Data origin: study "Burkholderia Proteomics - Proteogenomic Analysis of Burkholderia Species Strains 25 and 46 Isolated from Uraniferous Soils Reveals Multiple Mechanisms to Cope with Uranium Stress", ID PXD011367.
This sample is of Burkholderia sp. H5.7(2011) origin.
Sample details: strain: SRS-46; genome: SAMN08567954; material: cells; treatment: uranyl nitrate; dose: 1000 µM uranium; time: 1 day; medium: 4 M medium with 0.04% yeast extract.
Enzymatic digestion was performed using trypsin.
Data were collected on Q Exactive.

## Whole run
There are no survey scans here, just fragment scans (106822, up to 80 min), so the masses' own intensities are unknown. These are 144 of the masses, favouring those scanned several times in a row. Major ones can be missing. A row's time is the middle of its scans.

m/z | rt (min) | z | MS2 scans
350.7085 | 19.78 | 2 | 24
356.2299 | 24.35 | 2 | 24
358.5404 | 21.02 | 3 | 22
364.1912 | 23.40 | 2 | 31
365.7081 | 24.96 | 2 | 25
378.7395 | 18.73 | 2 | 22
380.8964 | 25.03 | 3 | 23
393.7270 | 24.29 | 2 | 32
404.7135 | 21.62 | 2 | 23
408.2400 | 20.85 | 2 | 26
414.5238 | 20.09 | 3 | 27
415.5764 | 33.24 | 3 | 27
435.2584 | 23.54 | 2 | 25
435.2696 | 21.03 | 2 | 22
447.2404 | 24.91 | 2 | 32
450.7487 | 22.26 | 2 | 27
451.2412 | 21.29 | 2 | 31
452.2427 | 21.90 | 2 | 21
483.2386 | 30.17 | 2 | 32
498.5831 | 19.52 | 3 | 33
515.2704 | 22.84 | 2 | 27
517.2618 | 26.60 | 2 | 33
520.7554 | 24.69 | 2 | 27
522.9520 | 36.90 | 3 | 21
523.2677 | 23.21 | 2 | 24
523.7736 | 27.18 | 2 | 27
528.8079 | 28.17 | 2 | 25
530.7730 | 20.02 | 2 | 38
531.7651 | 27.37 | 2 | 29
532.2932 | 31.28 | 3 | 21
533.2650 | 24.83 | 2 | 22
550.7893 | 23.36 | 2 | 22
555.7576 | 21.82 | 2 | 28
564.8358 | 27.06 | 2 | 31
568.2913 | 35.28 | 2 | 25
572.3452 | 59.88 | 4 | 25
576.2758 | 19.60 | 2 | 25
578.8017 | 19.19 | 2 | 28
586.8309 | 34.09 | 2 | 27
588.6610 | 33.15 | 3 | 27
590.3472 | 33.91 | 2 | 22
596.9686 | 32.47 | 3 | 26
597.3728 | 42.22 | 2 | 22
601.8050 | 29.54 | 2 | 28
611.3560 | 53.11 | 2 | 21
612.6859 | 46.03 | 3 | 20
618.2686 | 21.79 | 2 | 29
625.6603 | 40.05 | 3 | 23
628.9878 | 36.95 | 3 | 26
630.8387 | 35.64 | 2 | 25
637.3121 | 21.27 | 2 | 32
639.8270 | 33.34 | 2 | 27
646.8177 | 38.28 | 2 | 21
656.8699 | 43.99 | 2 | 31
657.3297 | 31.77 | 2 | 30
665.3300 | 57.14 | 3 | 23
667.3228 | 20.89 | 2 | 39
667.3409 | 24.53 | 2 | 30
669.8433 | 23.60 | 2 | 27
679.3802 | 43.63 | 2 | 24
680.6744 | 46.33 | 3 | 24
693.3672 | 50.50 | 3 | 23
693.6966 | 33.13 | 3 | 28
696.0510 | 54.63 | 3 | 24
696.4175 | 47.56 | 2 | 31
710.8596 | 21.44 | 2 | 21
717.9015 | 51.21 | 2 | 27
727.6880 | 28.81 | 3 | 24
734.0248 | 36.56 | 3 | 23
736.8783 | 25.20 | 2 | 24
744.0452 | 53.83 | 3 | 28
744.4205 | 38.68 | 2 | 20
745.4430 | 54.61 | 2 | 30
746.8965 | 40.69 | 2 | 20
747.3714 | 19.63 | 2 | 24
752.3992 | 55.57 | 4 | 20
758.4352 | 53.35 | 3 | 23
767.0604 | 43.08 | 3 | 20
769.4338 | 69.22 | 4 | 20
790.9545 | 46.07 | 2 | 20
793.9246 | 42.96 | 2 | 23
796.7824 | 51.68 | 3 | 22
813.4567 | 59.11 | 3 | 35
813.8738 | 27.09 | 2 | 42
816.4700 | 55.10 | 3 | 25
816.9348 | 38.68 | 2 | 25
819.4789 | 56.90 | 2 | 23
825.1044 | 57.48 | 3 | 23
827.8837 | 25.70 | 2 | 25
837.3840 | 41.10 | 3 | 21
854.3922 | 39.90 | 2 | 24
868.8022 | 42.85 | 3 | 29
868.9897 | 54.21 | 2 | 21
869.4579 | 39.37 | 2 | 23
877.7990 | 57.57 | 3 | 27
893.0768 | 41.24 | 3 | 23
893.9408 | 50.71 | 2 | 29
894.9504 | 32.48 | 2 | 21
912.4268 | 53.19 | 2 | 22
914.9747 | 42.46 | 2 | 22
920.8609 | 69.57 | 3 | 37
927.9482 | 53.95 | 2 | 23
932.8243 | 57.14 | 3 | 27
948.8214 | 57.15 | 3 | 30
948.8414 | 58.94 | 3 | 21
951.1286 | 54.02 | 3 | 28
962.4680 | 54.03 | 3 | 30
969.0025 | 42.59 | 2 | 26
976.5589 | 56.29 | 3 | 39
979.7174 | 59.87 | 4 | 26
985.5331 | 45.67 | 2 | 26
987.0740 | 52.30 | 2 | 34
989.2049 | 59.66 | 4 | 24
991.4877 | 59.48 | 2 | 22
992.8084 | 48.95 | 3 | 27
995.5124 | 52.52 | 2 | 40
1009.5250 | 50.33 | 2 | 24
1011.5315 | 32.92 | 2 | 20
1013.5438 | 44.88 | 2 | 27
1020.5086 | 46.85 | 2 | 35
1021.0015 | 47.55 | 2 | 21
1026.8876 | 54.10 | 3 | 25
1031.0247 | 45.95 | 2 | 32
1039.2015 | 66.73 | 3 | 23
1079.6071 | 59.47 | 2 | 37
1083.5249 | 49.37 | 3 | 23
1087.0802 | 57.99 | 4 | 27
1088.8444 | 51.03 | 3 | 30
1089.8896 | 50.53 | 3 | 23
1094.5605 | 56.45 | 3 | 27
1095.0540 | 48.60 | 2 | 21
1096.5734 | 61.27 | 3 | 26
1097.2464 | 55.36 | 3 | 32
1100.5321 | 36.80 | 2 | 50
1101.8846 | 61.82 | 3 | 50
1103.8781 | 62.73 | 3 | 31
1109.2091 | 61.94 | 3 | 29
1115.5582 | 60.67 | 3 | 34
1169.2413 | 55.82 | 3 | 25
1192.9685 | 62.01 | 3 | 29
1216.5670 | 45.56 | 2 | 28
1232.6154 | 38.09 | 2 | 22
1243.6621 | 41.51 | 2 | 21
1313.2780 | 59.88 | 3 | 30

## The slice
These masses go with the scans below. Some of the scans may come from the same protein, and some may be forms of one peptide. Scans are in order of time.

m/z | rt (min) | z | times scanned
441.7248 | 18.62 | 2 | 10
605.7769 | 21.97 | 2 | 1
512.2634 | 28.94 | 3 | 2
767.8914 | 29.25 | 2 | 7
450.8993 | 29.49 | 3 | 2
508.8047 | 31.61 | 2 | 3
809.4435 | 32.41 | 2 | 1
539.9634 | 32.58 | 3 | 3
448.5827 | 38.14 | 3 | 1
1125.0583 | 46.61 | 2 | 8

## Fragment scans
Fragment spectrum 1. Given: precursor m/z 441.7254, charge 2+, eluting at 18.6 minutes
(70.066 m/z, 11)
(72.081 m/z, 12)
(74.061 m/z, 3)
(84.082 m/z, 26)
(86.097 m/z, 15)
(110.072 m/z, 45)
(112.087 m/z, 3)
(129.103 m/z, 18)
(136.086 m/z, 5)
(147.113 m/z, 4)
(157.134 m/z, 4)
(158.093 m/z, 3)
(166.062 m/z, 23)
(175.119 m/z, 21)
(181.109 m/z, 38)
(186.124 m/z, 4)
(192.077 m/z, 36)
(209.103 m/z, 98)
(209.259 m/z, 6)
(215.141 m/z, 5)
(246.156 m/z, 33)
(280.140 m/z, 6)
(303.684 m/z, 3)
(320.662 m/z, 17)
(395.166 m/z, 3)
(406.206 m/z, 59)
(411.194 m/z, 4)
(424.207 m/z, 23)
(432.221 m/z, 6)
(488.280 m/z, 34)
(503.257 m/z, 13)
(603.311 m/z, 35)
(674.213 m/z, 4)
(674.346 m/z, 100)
Interpreted peaks:
m/z 175.119: y1 +R
m/z 246.156: y2 +A
m/z 488.280: y4 +LE
m/z 603.311: y5 +D
m/z 674.346: y6 +A
m/z 406.206: y7²⁺ +H
m/z 209.103: b2 +AH
m/z 280.140: b3 +A
m/z 395.166: b4 +D
m/z 158.093: y1-NH3
m/z 181.109: a2
m/z 86.097: L/I immonium
m/z 110.072: H immonium
m/z 112.087: R-NH3 immonium
Candidate: AHADLEAR, 99%

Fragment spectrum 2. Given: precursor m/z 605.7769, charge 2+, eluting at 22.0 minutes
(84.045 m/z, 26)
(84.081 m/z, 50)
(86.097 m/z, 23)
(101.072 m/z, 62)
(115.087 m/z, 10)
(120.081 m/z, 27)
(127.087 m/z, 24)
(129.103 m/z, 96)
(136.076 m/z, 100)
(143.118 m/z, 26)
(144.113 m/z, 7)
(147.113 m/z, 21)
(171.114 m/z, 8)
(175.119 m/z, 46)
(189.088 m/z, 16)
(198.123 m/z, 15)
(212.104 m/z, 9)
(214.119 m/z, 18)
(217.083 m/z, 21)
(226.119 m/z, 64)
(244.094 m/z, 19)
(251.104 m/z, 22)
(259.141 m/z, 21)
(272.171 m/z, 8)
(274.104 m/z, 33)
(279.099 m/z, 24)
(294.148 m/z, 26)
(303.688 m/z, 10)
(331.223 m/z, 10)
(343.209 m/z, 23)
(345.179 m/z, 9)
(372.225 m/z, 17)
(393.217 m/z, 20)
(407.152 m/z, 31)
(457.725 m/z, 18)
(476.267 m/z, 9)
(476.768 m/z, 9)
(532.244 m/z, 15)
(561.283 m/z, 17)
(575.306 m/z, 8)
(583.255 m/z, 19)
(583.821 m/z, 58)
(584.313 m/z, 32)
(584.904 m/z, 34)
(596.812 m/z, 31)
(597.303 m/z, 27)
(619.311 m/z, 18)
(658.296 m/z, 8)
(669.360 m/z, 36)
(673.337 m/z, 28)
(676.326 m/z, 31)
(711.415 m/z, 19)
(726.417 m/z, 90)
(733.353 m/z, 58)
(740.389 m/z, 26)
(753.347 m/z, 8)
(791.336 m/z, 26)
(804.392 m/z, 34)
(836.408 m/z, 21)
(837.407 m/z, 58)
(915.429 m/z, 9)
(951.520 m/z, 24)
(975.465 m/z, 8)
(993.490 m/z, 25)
Interpreted peaks:
m/z 147.113: y1 +K
m/z 294.148: y2 +M(+15.99)
m/z 393.217: y3 +V
m/z 619.311: y5 +PE
m/z 676.326: y6 +G
m/z 733.353: y7 +G
m/z 804.392: y8 +A
m/z 279.099: b2 +YD
m/z 407.152: b3 +Q
m/z 129.103: y1-H2O
m/z 669.360: y7-CH4SO
m/z 740.389: y8-CH4SO
m/z 915.429: y9-NH3
m/z 457.725: y9-H2O²⁺
m/z 251.104: a2
m/z 212.104: int. GGP
m/z 84.045: E-H2O immonium
m/z 84.081: K-NH3 immonium
m/z 101.072: Q immonium
m/z 136.076: Y immonium
Candidate: YDQAGGPEVM(+15.99)K, 99%

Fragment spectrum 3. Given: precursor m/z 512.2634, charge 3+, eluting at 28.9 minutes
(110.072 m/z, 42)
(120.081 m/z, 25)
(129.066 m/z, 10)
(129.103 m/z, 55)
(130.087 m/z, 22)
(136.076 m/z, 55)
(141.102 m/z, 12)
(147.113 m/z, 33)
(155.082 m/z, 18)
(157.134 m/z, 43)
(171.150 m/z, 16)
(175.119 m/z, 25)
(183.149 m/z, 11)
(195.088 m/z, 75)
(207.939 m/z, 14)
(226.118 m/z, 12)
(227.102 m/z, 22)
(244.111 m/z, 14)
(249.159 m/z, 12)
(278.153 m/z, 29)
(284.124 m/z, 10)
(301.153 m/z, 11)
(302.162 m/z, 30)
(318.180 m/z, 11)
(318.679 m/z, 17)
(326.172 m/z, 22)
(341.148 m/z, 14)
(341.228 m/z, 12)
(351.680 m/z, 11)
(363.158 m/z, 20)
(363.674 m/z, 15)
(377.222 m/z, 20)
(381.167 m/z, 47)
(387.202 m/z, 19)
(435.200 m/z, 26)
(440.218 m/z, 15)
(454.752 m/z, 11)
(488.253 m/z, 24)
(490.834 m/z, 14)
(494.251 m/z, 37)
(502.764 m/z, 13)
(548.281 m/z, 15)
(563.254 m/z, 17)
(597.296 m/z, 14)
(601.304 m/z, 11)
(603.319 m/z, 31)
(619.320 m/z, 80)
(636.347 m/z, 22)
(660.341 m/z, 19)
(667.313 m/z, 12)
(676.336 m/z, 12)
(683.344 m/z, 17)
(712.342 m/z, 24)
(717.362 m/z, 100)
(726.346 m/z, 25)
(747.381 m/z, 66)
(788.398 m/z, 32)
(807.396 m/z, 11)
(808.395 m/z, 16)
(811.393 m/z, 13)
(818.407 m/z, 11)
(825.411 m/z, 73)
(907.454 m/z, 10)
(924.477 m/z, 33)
Interpreted peaks:
m/z 147.113: y1 +K
m/z 278.153: y2 +M
m/z 377.222: y3 +V
m/z 603.319: y5 +PE
m/z 302.162: y5²⁺
m/z 660.341: y6 +G
m/z 717.362: y7 +G
m/z 788.398: y8 +A
m/z 341.228: b3 +AIR
m/z 619.320: b5 +YD
m/z 747.381: b6 +Q
m/z 129.103: y1-H2O
m/z 130.087: y1-NH3
m/z 488.253: y4-H2O
m/z 667.313: y12-NH3²⁺
m/z 601.304: b5-H2O
m/z 157.134: a2
m/z 284.124: int. GPE
m/z 326.172: int. PEV
m/z 341.148: int. GGPE
m/z 435.200: int. RYD
m/z 548.281: int. IRYD
m/z 563.254: int. RYDQ
m/z 136.076: Y immonium
Candidate: AIRYDQAGGPEVMK, 99%

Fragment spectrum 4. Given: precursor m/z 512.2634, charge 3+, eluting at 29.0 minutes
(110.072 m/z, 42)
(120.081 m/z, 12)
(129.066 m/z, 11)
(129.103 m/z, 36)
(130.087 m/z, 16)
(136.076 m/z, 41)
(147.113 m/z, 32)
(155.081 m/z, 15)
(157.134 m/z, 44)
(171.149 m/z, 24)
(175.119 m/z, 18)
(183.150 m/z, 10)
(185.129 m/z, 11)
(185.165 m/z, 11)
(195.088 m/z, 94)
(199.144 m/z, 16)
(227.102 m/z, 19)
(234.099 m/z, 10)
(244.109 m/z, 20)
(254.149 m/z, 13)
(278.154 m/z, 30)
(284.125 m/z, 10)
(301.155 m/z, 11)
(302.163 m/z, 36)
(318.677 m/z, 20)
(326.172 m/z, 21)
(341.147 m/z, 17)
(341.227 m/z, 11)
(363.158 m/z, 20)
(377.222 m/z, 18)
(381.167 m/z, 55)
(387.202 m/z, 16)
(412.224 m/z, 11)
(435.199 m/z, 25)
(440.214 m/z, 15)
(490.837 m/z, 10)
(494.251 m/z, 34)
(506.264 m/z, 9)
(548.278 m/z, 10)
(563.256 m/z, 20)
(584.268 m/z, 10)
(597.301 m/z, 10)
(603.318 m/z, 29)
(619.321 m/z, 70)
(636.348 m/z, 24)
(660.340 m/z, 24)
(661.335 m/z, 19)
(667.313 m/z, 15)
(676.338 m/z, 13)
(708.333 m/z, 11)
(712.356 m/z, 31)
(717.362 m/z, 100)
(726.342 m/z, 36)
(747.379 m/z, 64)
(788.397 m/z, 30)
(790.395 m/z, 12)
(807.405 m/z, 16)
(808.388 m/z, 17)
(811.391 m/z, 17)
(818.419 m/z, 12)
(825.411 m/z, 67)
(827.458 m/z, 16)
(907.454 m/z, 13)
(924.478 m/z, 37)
The same precursor as scan 3 and at about the same time. The peaks in common include scan 3's y1, y2, y3, y5, y5²⁺, y6, y7 and y8.
Interpreted peaks:
m/z 147.113: y1 +K
m/z 278.154: y2 +M
m/z 377.222: y3 +V
m/z 506.264: y4 +E
m/z 603.318: y5 +P
m/z 302.163: y5²⁺
m/z 660.340: y6 +G
m/z 717.362: y7 +G
m/z 788.397: y8 +A
m/z 185.129: b2 +AI
m/z 341.227: b3 +R
m/z 619.321: b5 +YD
m/z 747.379: b6 +Q
m/z 818.419: b7 +A
m/z 129.103: y1-H2O
m/z 130.087: y1-NH3
m/z 667.313: y12-NH3²⁺
m/z 301.155: b5-H2O²⁺
m/z 157.134: a2
m/z 284.125: int. GPE
m/z 326.172: int. PEV
m/z 341.147: int. GGPE
m/z 435.199: int. RYD
m/z 563.256: int. RYDQ
m/z 136.076: Y immonium
Candidate: AIRYDQAGGPEVMK, 99%

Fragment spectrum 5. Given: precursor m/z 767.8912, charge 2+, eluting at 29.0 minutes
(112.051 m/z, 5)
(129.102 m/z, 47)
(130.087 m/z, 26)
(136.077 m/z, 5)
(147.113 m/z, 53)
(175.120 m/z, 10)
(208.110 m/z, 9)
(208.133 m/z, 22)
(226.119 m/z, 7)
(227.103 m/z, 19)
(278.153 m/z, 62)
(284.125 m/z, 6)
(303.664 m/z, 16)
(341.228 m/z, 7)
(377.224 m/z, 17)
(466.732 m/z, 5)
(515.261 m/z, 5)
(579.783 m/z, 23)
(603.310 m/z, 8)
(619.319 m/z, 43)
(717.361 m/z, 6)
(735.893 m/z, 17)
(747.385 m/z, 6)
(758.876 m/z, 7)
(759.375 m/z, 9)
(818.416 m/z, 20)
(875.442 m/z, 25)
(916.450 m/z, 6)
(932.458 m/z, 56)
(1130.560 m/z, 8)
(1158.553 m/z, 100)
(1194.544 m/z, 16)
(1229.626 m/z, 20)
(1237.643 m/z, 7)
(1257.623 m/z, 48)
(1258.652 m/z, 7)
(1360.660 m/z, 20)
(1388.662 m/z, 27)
Same neutral mass as scan 3, in a different charge state and at about the same time. Recurring here: that scan's b3, b5, b6, y1, y2, y3, y5 and y7.
Interpreted peaks:
m/z 147.113: y1 +K
m/z 278.153: y2 +M
m/z 377.224: y3 +V
m/z 603.310: y5 +PE
m/z 717.361: y7 +GG
m/z 916.450: y9 +QA
m/z 1194.544: y11 +YD
m/z 341.228: b3 +AIR
m/z 619.319: b5 +YD
m/z 747.385: b6 +Q
m/z 818.416: b7 +A
m/z 875.442: b8 +G
m/z 932.458: b9 +G
m/z 466.732: b9²⁺
m/z 515.261: b10²⁺ +P
m/z 1158.553: b11 +E
m/z 579.783: b11²⁺
m/z 1257.623: b12 +V
m/z 1388.662: b13 +M
m/z 129.102: y1-H2O
m/z 130.087: y1-NH3
m/z 1130.560: a11
m/z 1229.626: a12
m/z 1360.660: a13
m/z 758.876: precursor-H2O²⁺
m/z 759.375: precursor-NH3²⁺
m/z 227.103: int. PE
m/z 284.125: int. GPE
m/z 136.077: Y immonium
Candidate: AIRYDQAGGPEVMK, 99%

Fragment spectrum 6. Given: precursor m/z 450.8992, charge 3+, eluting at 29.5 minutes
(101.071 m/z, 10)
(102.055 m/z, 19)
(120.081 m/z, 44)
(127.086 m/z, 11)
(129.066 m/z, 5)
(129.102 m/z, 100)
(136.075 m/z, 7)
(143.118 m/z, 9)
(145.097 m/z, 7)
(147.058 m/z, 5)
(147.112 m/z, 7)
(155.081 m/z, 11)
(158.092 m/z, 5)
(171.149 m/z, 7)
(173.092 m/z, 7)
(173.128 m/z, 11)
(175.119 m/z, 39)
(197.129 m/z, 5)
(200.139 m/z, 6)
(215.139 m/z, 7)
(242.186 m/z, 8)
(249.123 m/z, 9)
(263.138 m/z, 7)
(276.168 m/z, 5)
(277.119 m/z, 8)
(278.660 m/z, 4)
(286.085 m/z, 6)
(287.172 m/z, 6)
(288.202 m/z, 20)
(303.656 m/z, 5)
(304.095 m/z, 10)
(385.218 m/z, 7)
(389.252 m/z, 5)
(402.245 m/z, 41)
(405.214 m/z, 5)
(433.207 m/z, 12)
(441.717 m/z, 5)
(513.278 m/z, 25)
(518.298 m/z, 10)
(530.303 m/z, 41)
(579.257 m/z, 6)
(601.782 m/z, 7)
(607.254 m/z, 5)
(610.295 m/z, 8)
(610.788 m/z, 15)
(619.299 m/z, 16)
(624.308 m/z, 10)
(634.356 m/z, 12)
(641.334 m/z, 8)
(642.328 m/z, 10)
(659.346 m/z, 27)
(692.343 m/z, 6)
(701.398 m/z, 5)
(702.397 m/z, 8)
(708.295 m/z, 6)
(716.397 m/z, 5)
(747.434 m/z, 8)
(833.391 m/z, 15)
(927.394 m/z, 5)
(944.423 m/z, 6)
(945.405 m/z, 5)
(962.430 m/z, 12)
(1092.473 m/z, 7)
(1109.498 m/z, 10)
Interpreted peaks: no ion series assigned
Candidate: unknown

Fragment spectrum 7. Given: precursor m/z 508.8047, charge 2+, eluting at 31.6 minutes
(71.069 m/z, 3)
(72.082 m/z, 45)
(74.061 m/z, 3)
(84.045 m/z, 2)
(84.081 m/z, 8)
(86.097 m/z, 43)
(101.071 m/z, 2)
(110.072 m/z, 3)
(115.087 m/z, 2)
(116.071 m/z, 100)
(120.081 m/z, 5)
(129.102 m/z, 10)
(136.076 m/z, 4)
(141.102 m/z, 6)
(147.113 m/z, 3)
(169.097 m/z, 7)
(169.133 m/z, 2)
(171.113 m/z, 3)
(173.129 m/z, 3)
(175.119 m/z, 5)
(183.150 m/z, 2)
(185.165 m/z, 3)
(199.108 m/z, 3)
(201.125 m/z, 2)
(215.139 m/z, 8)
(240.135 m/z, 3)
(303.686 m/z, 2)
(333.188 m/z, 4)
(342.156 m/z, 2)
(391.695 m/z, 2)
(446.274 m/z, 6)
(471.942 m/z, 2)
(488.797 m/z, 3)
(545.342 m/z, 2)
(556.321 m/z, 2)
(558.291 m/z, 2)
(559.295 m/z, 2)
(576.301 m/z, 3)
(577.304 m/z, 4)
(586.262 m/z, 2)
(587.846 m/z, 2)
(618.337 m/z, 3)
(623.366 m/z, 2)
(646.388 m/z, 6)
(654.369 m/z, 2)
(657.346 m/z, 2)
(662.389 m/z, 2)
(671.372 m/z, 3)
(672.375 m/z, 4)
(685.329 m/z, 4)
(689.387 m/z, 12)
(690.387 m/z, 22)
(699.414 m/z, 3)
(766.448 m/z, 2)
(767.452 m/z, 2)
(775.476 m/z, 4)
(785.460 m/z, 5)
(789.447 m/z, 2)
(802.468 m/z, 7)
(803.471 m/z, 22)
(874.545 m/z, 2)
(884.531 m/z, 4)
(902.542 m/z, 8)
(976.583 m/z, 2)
Interpreted peaks:
m/z 116.071: y1 +P
m/z 215.139: y2 +V
m/z 576.301: b6
m/z 689.387: b7 +I
m/z 802.468: b8 +L
m/z 558.291: b6-H2O
m/z 671.372: b7-H2O
m/z 72.082: V immonium
m/z 74.061: T immonium
m/z 84.081: K-NH3 immonium
m/z 86.097: L/I immonium
Candidate: KTTGSTILVP, 90%
Probably co-isolated: GAGERDVPVTVLGTR (3+), giving y1 175.119, y3 333.188, y4 446.274, y5 545.342, b6 586.262, y6 646.388, b7 685.329

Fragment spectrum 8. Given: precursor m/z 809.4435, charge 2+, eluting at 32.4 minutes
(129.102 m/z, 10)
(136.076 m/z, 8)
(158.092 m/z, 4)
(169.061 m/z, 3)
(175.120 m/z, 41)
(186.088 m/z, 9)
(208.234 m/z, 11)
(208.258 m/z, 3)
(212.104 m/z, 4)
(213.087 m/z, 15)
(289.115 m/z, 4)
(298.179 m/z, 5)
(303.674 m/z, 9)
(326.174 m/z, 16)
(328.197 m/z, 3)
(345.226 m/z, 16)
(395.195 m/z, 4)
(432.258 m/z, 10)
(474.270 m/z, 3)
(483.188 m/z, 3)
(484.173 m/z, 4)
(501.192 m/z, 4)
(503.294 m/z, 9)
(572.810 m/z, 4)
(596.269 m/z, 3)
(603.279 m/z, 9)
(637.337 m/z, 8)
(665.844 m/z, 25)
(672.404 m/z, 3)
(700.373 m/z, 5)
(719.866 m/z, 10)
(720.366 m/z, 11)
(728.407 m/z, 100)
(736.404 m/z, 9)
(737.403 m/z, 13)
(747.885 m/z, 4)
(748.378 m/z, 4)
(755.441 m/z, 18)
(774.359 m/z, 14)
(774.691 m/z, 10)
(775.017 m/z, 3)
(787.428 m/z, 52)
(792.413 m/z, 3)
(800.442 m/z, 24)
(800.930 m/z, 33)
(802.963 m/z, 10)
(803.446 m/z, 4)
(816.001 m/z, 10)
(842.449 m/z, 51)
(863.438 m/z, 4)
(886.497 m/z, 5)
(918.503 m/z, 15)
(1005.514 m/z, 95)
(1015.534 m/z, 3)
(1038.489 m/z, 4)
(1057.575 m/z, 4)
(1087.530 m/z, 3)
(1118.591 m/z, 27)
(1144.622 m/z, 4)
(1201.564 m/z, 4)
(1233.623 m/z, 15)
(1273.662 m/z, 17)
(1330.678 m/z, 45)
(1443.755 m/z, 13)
Interpreted peaks:
m/z 175.120: y1 +R
m/z 345.226: y3 +VA
m/z 474.270: y4 +E
m/z 755.441: y7 +PLA
m/z 918.503: y8 +Y
m/z 700.373: b6
m/z 863.438: b7 +Y
m/z 1144.622: b10 +PLA
m/z 572.810: b10²⁺
m/z 1273.662: b11 +E
m/z 637.337: b11²⁺
m/z 1443.755: b13 +VA
m/z 158.092: y1-NH3
m/z 328.197: y3-NH3
m/z 1057.575: y9-NH3
m/z 800.442: precursor-H2O²⁺
m/z 800.930: precursor-NH3²⁺
m/z 136.076: Y immonium
Candidate: TSINQRYPLAEVAR, 90%

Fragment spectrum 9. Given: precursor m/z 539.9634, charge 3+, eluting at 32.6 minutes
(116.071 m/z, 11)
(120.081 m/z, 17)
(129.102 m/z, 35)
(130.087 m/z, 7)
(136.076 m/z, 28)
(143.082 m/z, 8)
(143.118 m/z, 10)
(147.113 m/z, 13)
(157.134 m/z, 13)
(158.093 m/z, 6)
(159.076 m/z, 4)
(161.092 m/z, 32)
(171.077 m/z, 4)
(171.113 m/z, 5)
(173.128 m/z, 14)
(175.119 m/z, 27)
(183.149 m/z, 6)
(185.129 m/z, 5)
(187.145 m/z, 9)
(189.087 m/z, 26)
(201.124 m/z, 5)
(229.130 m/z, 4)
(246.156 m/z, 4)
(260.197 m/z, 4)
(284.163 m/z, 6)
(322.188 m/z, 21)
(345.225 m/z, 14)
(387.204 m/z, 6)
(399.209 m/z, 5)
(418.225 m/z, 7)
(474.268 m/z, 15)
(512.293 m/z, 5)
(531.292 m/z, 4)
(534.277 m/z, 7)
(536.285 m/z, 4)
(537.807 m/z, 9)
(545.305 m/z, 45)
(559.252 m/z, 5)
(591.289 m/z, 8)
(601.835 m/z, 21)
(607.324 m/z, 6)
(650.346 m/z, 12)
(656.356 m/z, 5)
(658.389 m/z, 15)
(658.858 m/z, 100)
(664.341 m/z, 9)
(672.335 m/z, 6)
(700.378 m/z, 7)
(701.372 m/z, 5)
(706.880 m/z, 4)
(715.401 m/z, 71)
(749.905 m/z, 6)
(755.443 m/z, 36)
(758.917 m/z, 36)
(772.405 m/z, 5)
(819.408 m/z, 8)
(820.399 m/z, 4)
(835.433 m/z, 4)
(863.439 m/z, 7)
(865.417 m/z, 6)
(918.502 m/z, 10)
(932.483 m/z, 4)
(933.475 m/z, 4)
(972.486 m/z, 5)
Same neutral mass as scan 8, at another charge and at about the same time. Shared peaks include scan 8's b6, b7, y1, y3, y4, y7 and y8.
Interpreted peaks:
m/z 175.119: y1 +R
m/z 246.156: y2 +A
m/z 345.225: y3 +V
m/z 474.268: y4 +E
m/z 545.305: y5 +A
m/z 658.389: y6 +L
m/z 755.443: y7 +P
m/z 918.502: y8 +Y
m/z 537.807: y9²⁺ +R
m/z 601.835: y10²⁺ +Q
m/z 658.858: y11²⁺ +N
m/z 715.401: y12²⁺ +I
m/z 758.917: y13²⁺ +S
m/z 189.087: b2 +TS
m/z 700.378: b6
m/z 863.439: b7 +Y
m/z 158.093: y1-NH3
m/z 229.130: y2-NH3
m/z 650.346: y11-NH3²⁺
m/z 749.905: y13-H2O²⁺
m/z 171.077: b2-H2O
m/z 284.163: b3-H2O
m/z 161.092: a2
m/z 143.118: int. VA-CO
m/z 157.134: int. LA-CO
m/z 171.113: int. VA
m/z 173.128: int. SI-CO
m/z 185.129: int. LA
m/z 201.124: int. SI
m/z 399.209: int. NQR
m/z 512.293: int. INQR
m/z 136.076: Y immonium
Candidate: TSINQRYPLAEVAR, 99%

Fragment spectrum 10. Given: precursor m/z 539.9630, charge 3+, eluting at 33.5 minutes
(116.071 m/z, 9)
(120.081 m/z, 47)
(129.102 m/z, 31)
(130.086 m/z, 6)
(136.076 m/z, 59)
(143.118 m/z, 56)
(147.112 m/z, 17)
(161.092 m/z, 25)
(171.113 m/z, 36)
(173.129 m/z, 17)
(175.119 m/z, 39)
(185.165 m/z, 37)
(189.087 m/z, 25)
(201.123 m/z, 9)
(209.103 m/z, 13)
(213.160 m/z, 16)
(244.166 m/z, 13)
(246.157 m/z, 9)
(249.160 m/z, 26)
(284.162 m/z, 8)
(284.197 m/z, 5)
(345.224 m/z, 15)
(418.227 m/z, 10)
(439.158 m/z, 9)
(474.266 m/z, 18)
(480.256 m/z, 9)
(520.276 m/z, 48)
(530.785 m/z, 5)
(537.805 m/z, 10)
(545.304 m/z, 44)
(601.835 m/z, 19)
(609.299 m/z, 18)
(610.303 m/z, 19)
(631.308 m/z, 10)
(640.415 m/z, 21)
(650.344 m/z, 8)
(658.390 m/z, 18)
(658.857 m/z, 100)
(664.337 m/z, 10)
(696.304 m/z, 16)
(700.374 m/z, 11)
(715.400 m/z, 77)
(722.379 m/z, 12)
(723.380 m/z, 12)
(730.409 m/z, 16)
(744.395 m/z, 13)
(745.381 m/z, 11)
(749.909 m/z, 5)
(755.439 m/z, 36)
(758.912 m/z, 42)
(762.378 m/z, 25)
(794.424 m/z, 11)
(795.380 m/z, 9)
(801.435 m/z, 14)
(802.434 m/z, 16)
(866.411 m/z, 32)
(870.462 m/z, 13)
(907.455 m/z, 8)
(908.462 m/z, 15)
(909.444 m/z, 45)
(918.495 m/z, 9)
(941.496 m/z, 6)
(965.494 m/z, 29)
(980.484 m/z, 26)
Same precursor as scan 9. The peaks in common include that scan's y6, y7, y8, y9²⁺, y10²⁺, y11²⁺, y12²⁺ and y13²⁺.
Interpreted peaks:
m/z 175.119: y1 +R
m/z 246.157: y2 +A
m/z 345.224: y3 +V
m/z 474.266: y4 +E
m/z 545.304: y5 +A
m/z 658.390: y6 +L
m/z 755.439: y7 +P
m/z 918.495: y8 +Y
m/z 537.805: y9²⁺ +R
m/z 601.835: y10²⁺ +Q
m/z 658.857: y11²⁺ +N
m/z 715.400: y12²⁺ +I
m/z 758.912: y13²⁺ +S
m/z 189.087: b2 +TS
m/z 700.374: b6
m/z 722.379: b13²⁺
m/z 650.344: y11-NH3²⁺
m/z 749.909: y13-H2O²⁺
m/z 284.162: b3-H2O
m/z 161.092: a2
m/z 143.118: int. VA-CO
m/z 171.113: int. VA
m/z 173.129: int. SI-CO
m/z 201.123: int. SI
m/z 136.076: Y immonium
Candidate: TSINQRYPLAEVAR, 99%

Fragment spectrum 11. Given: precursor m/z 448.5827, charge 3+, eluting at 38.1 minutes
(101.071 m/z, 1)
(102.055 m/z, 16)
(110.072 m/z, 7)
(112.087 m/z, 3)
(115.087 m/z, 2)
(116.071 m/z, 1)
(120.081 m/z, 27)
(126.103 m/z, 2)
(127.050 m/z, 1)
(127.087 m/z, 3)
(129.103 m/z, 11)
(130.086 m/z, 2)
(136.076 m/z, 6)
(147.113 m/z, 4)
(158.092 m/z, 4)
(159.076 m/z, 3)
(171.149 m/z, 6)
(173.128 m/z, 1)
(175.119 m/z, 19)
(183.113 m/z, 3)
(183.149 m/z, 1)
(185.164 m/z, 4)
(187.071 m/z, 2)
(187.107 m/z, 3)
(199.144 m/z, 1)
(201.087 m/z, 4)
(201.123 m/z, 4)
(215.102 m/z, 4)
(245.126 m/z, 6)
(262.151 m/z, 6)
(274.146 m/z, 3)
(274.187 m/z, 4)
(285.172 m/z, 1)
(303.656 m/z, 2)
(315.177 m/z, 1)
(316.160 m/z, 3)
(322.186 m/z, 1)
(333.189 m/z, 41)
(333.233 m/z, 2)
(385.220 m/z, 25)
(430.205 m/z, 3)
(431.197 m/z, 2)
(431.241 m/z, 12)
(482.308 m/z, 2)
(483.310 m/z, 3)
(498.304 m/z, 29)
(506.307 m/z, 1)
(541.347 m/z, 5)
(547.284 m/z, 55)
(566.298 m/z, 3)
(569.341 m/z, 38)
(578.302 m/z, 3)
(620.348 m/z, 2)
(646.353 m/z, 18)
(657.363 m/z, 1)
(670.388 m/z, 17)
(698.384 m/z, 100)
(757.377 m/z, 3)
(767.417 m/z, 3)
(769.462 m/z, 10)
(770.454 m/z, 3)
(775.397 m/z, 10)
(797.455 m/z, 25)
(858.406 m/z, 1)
Interpreted peaks:
m/z 175.119: y1 +R
m/z 262.151: y2 +S
m/z 333.189: y3 +A
m/z 547.284: y5 +VD
m/z 274.146: y5²⁺
m/z 646.353: y6 +V
m/z 775.397: y7 +E
m/z 385.220: b3 +RLD
m/z 498.304: b4 +L
m/z 569.341: b5 +A
m/z 285.172: b5²⁺
m/z 698.384: b6 +E
m/z 797.455: b7 +V
m/z 158.092: y1-NH3
m/z 245.126: y2-NH3
m/z 315.177: y3-H2O
m/z 316.160: y3-NH3
m/z 430.205: y4-H2O
m/z 127.087: b2-NH3²⁺
m/z 541.347: a5
m/z 670.388: a6
m/z 769.462: a7
m/z 159.076: int. AS
m/z 171.149: int. VV-CO
m/z 187.071: int. DA
m/z 187.107: int. VD-CO
m/z 199.144: int. VV
m/z 201.087: int. AE
m/z 215.102: int. VD
m/z 102.055: E immonium
m/z 112.087: R-NH3 immonium
Candidate: RLDLAEVVDASR, 50%; else RLDIAEVVDASR, 50%
I/L variants: identical fragment masses.

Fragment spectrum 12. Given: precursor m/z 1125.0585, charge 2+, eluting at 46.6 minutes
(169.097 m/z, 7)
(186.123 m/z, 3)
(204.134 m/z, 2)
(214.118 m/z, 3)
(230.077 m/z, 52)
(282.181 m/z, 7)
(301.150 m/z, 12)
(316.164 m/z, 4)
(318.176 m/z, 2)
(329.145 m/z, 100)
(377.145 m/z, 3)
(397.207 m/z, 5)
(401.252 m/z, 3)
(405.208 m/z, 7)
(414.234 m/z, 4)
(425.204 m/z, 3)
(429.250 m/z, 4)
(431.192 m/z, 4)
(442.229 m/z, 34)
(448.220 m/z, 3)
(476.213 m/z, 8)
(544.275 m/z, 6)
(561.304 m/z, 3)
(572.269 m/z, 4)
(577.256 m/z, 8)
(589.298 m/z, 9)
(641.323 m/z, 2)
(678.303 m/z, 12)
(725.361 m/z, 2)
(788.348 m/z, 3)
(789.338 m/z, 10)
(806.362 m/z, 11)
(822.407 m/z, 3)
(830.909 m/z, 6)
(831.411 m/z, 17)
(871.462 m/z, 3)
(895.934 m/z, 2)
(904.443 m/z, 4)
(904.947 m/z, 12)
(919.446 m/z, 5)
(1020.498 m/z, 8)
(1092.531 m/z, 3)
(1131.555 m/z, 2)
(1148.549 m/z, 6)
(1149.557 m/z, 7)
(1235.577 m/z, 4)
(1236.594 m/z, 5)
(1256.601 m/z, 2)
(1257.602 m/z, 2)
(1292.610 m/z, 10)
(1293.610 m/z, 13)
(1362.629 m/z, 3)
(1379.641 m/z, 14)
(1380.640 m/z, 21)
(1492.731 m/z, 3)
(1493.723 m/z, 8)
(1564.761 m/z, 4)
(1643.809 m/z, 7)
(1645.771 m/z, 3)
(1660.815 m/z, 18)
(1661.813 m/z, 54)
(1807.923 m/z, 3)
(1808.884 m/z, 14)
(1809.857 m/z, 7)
Interpreted peaks: no ion series assigned
Candidate: no peptide assigned

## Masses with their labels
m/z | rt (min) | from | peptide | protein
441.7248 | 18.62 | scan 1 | AHADLEAR | Quinone oxidoreductase (A0A1R1JFG8)
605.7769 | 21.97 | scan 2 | YDQAGGPEVM(+15.99)K | Quinone oxidoreductase (A0A1R1JFG8)
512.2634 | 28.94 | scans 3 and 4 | AIRYDQAGGPEVMK | Quinone oxidoreductase (A0A1R1JFG8)
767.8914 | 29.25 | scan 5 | AIRYDQAGGPEVMK | Quinone oxidoreductase (A0A1R1JFG8)
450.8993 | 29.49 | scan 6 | unlabelled | -
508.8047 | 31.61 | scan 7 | KTTGSTILVP | Quinone oxidoreductase (A0A1R1JFG8)
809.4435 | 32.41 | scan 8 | TSINQRYPLAEVAR | Quinone oxidoreductase (A0A1R1JFG8)
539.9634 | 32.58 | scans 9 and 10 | TSINQRYPLAEVAR | Quinone oxidoreductase (A0A1R1JFG8)
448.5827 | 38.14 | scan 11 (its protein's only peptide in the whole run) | RLDLAEVVDASR (I or L uncertain) | greB (rests on one peptide)
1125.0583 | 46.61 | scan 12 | unlabelled | -

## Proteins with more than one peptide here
- Scans 1, 2, 3, 4, 5, 7, 8, 9 and 10: 5 peptides of Quinone oxidoreductase (BW685_08425, A0A1R1JFG8, Burkholderia ubonensis). These scans cover residues 4-17 and 293-324 of its 324 residues.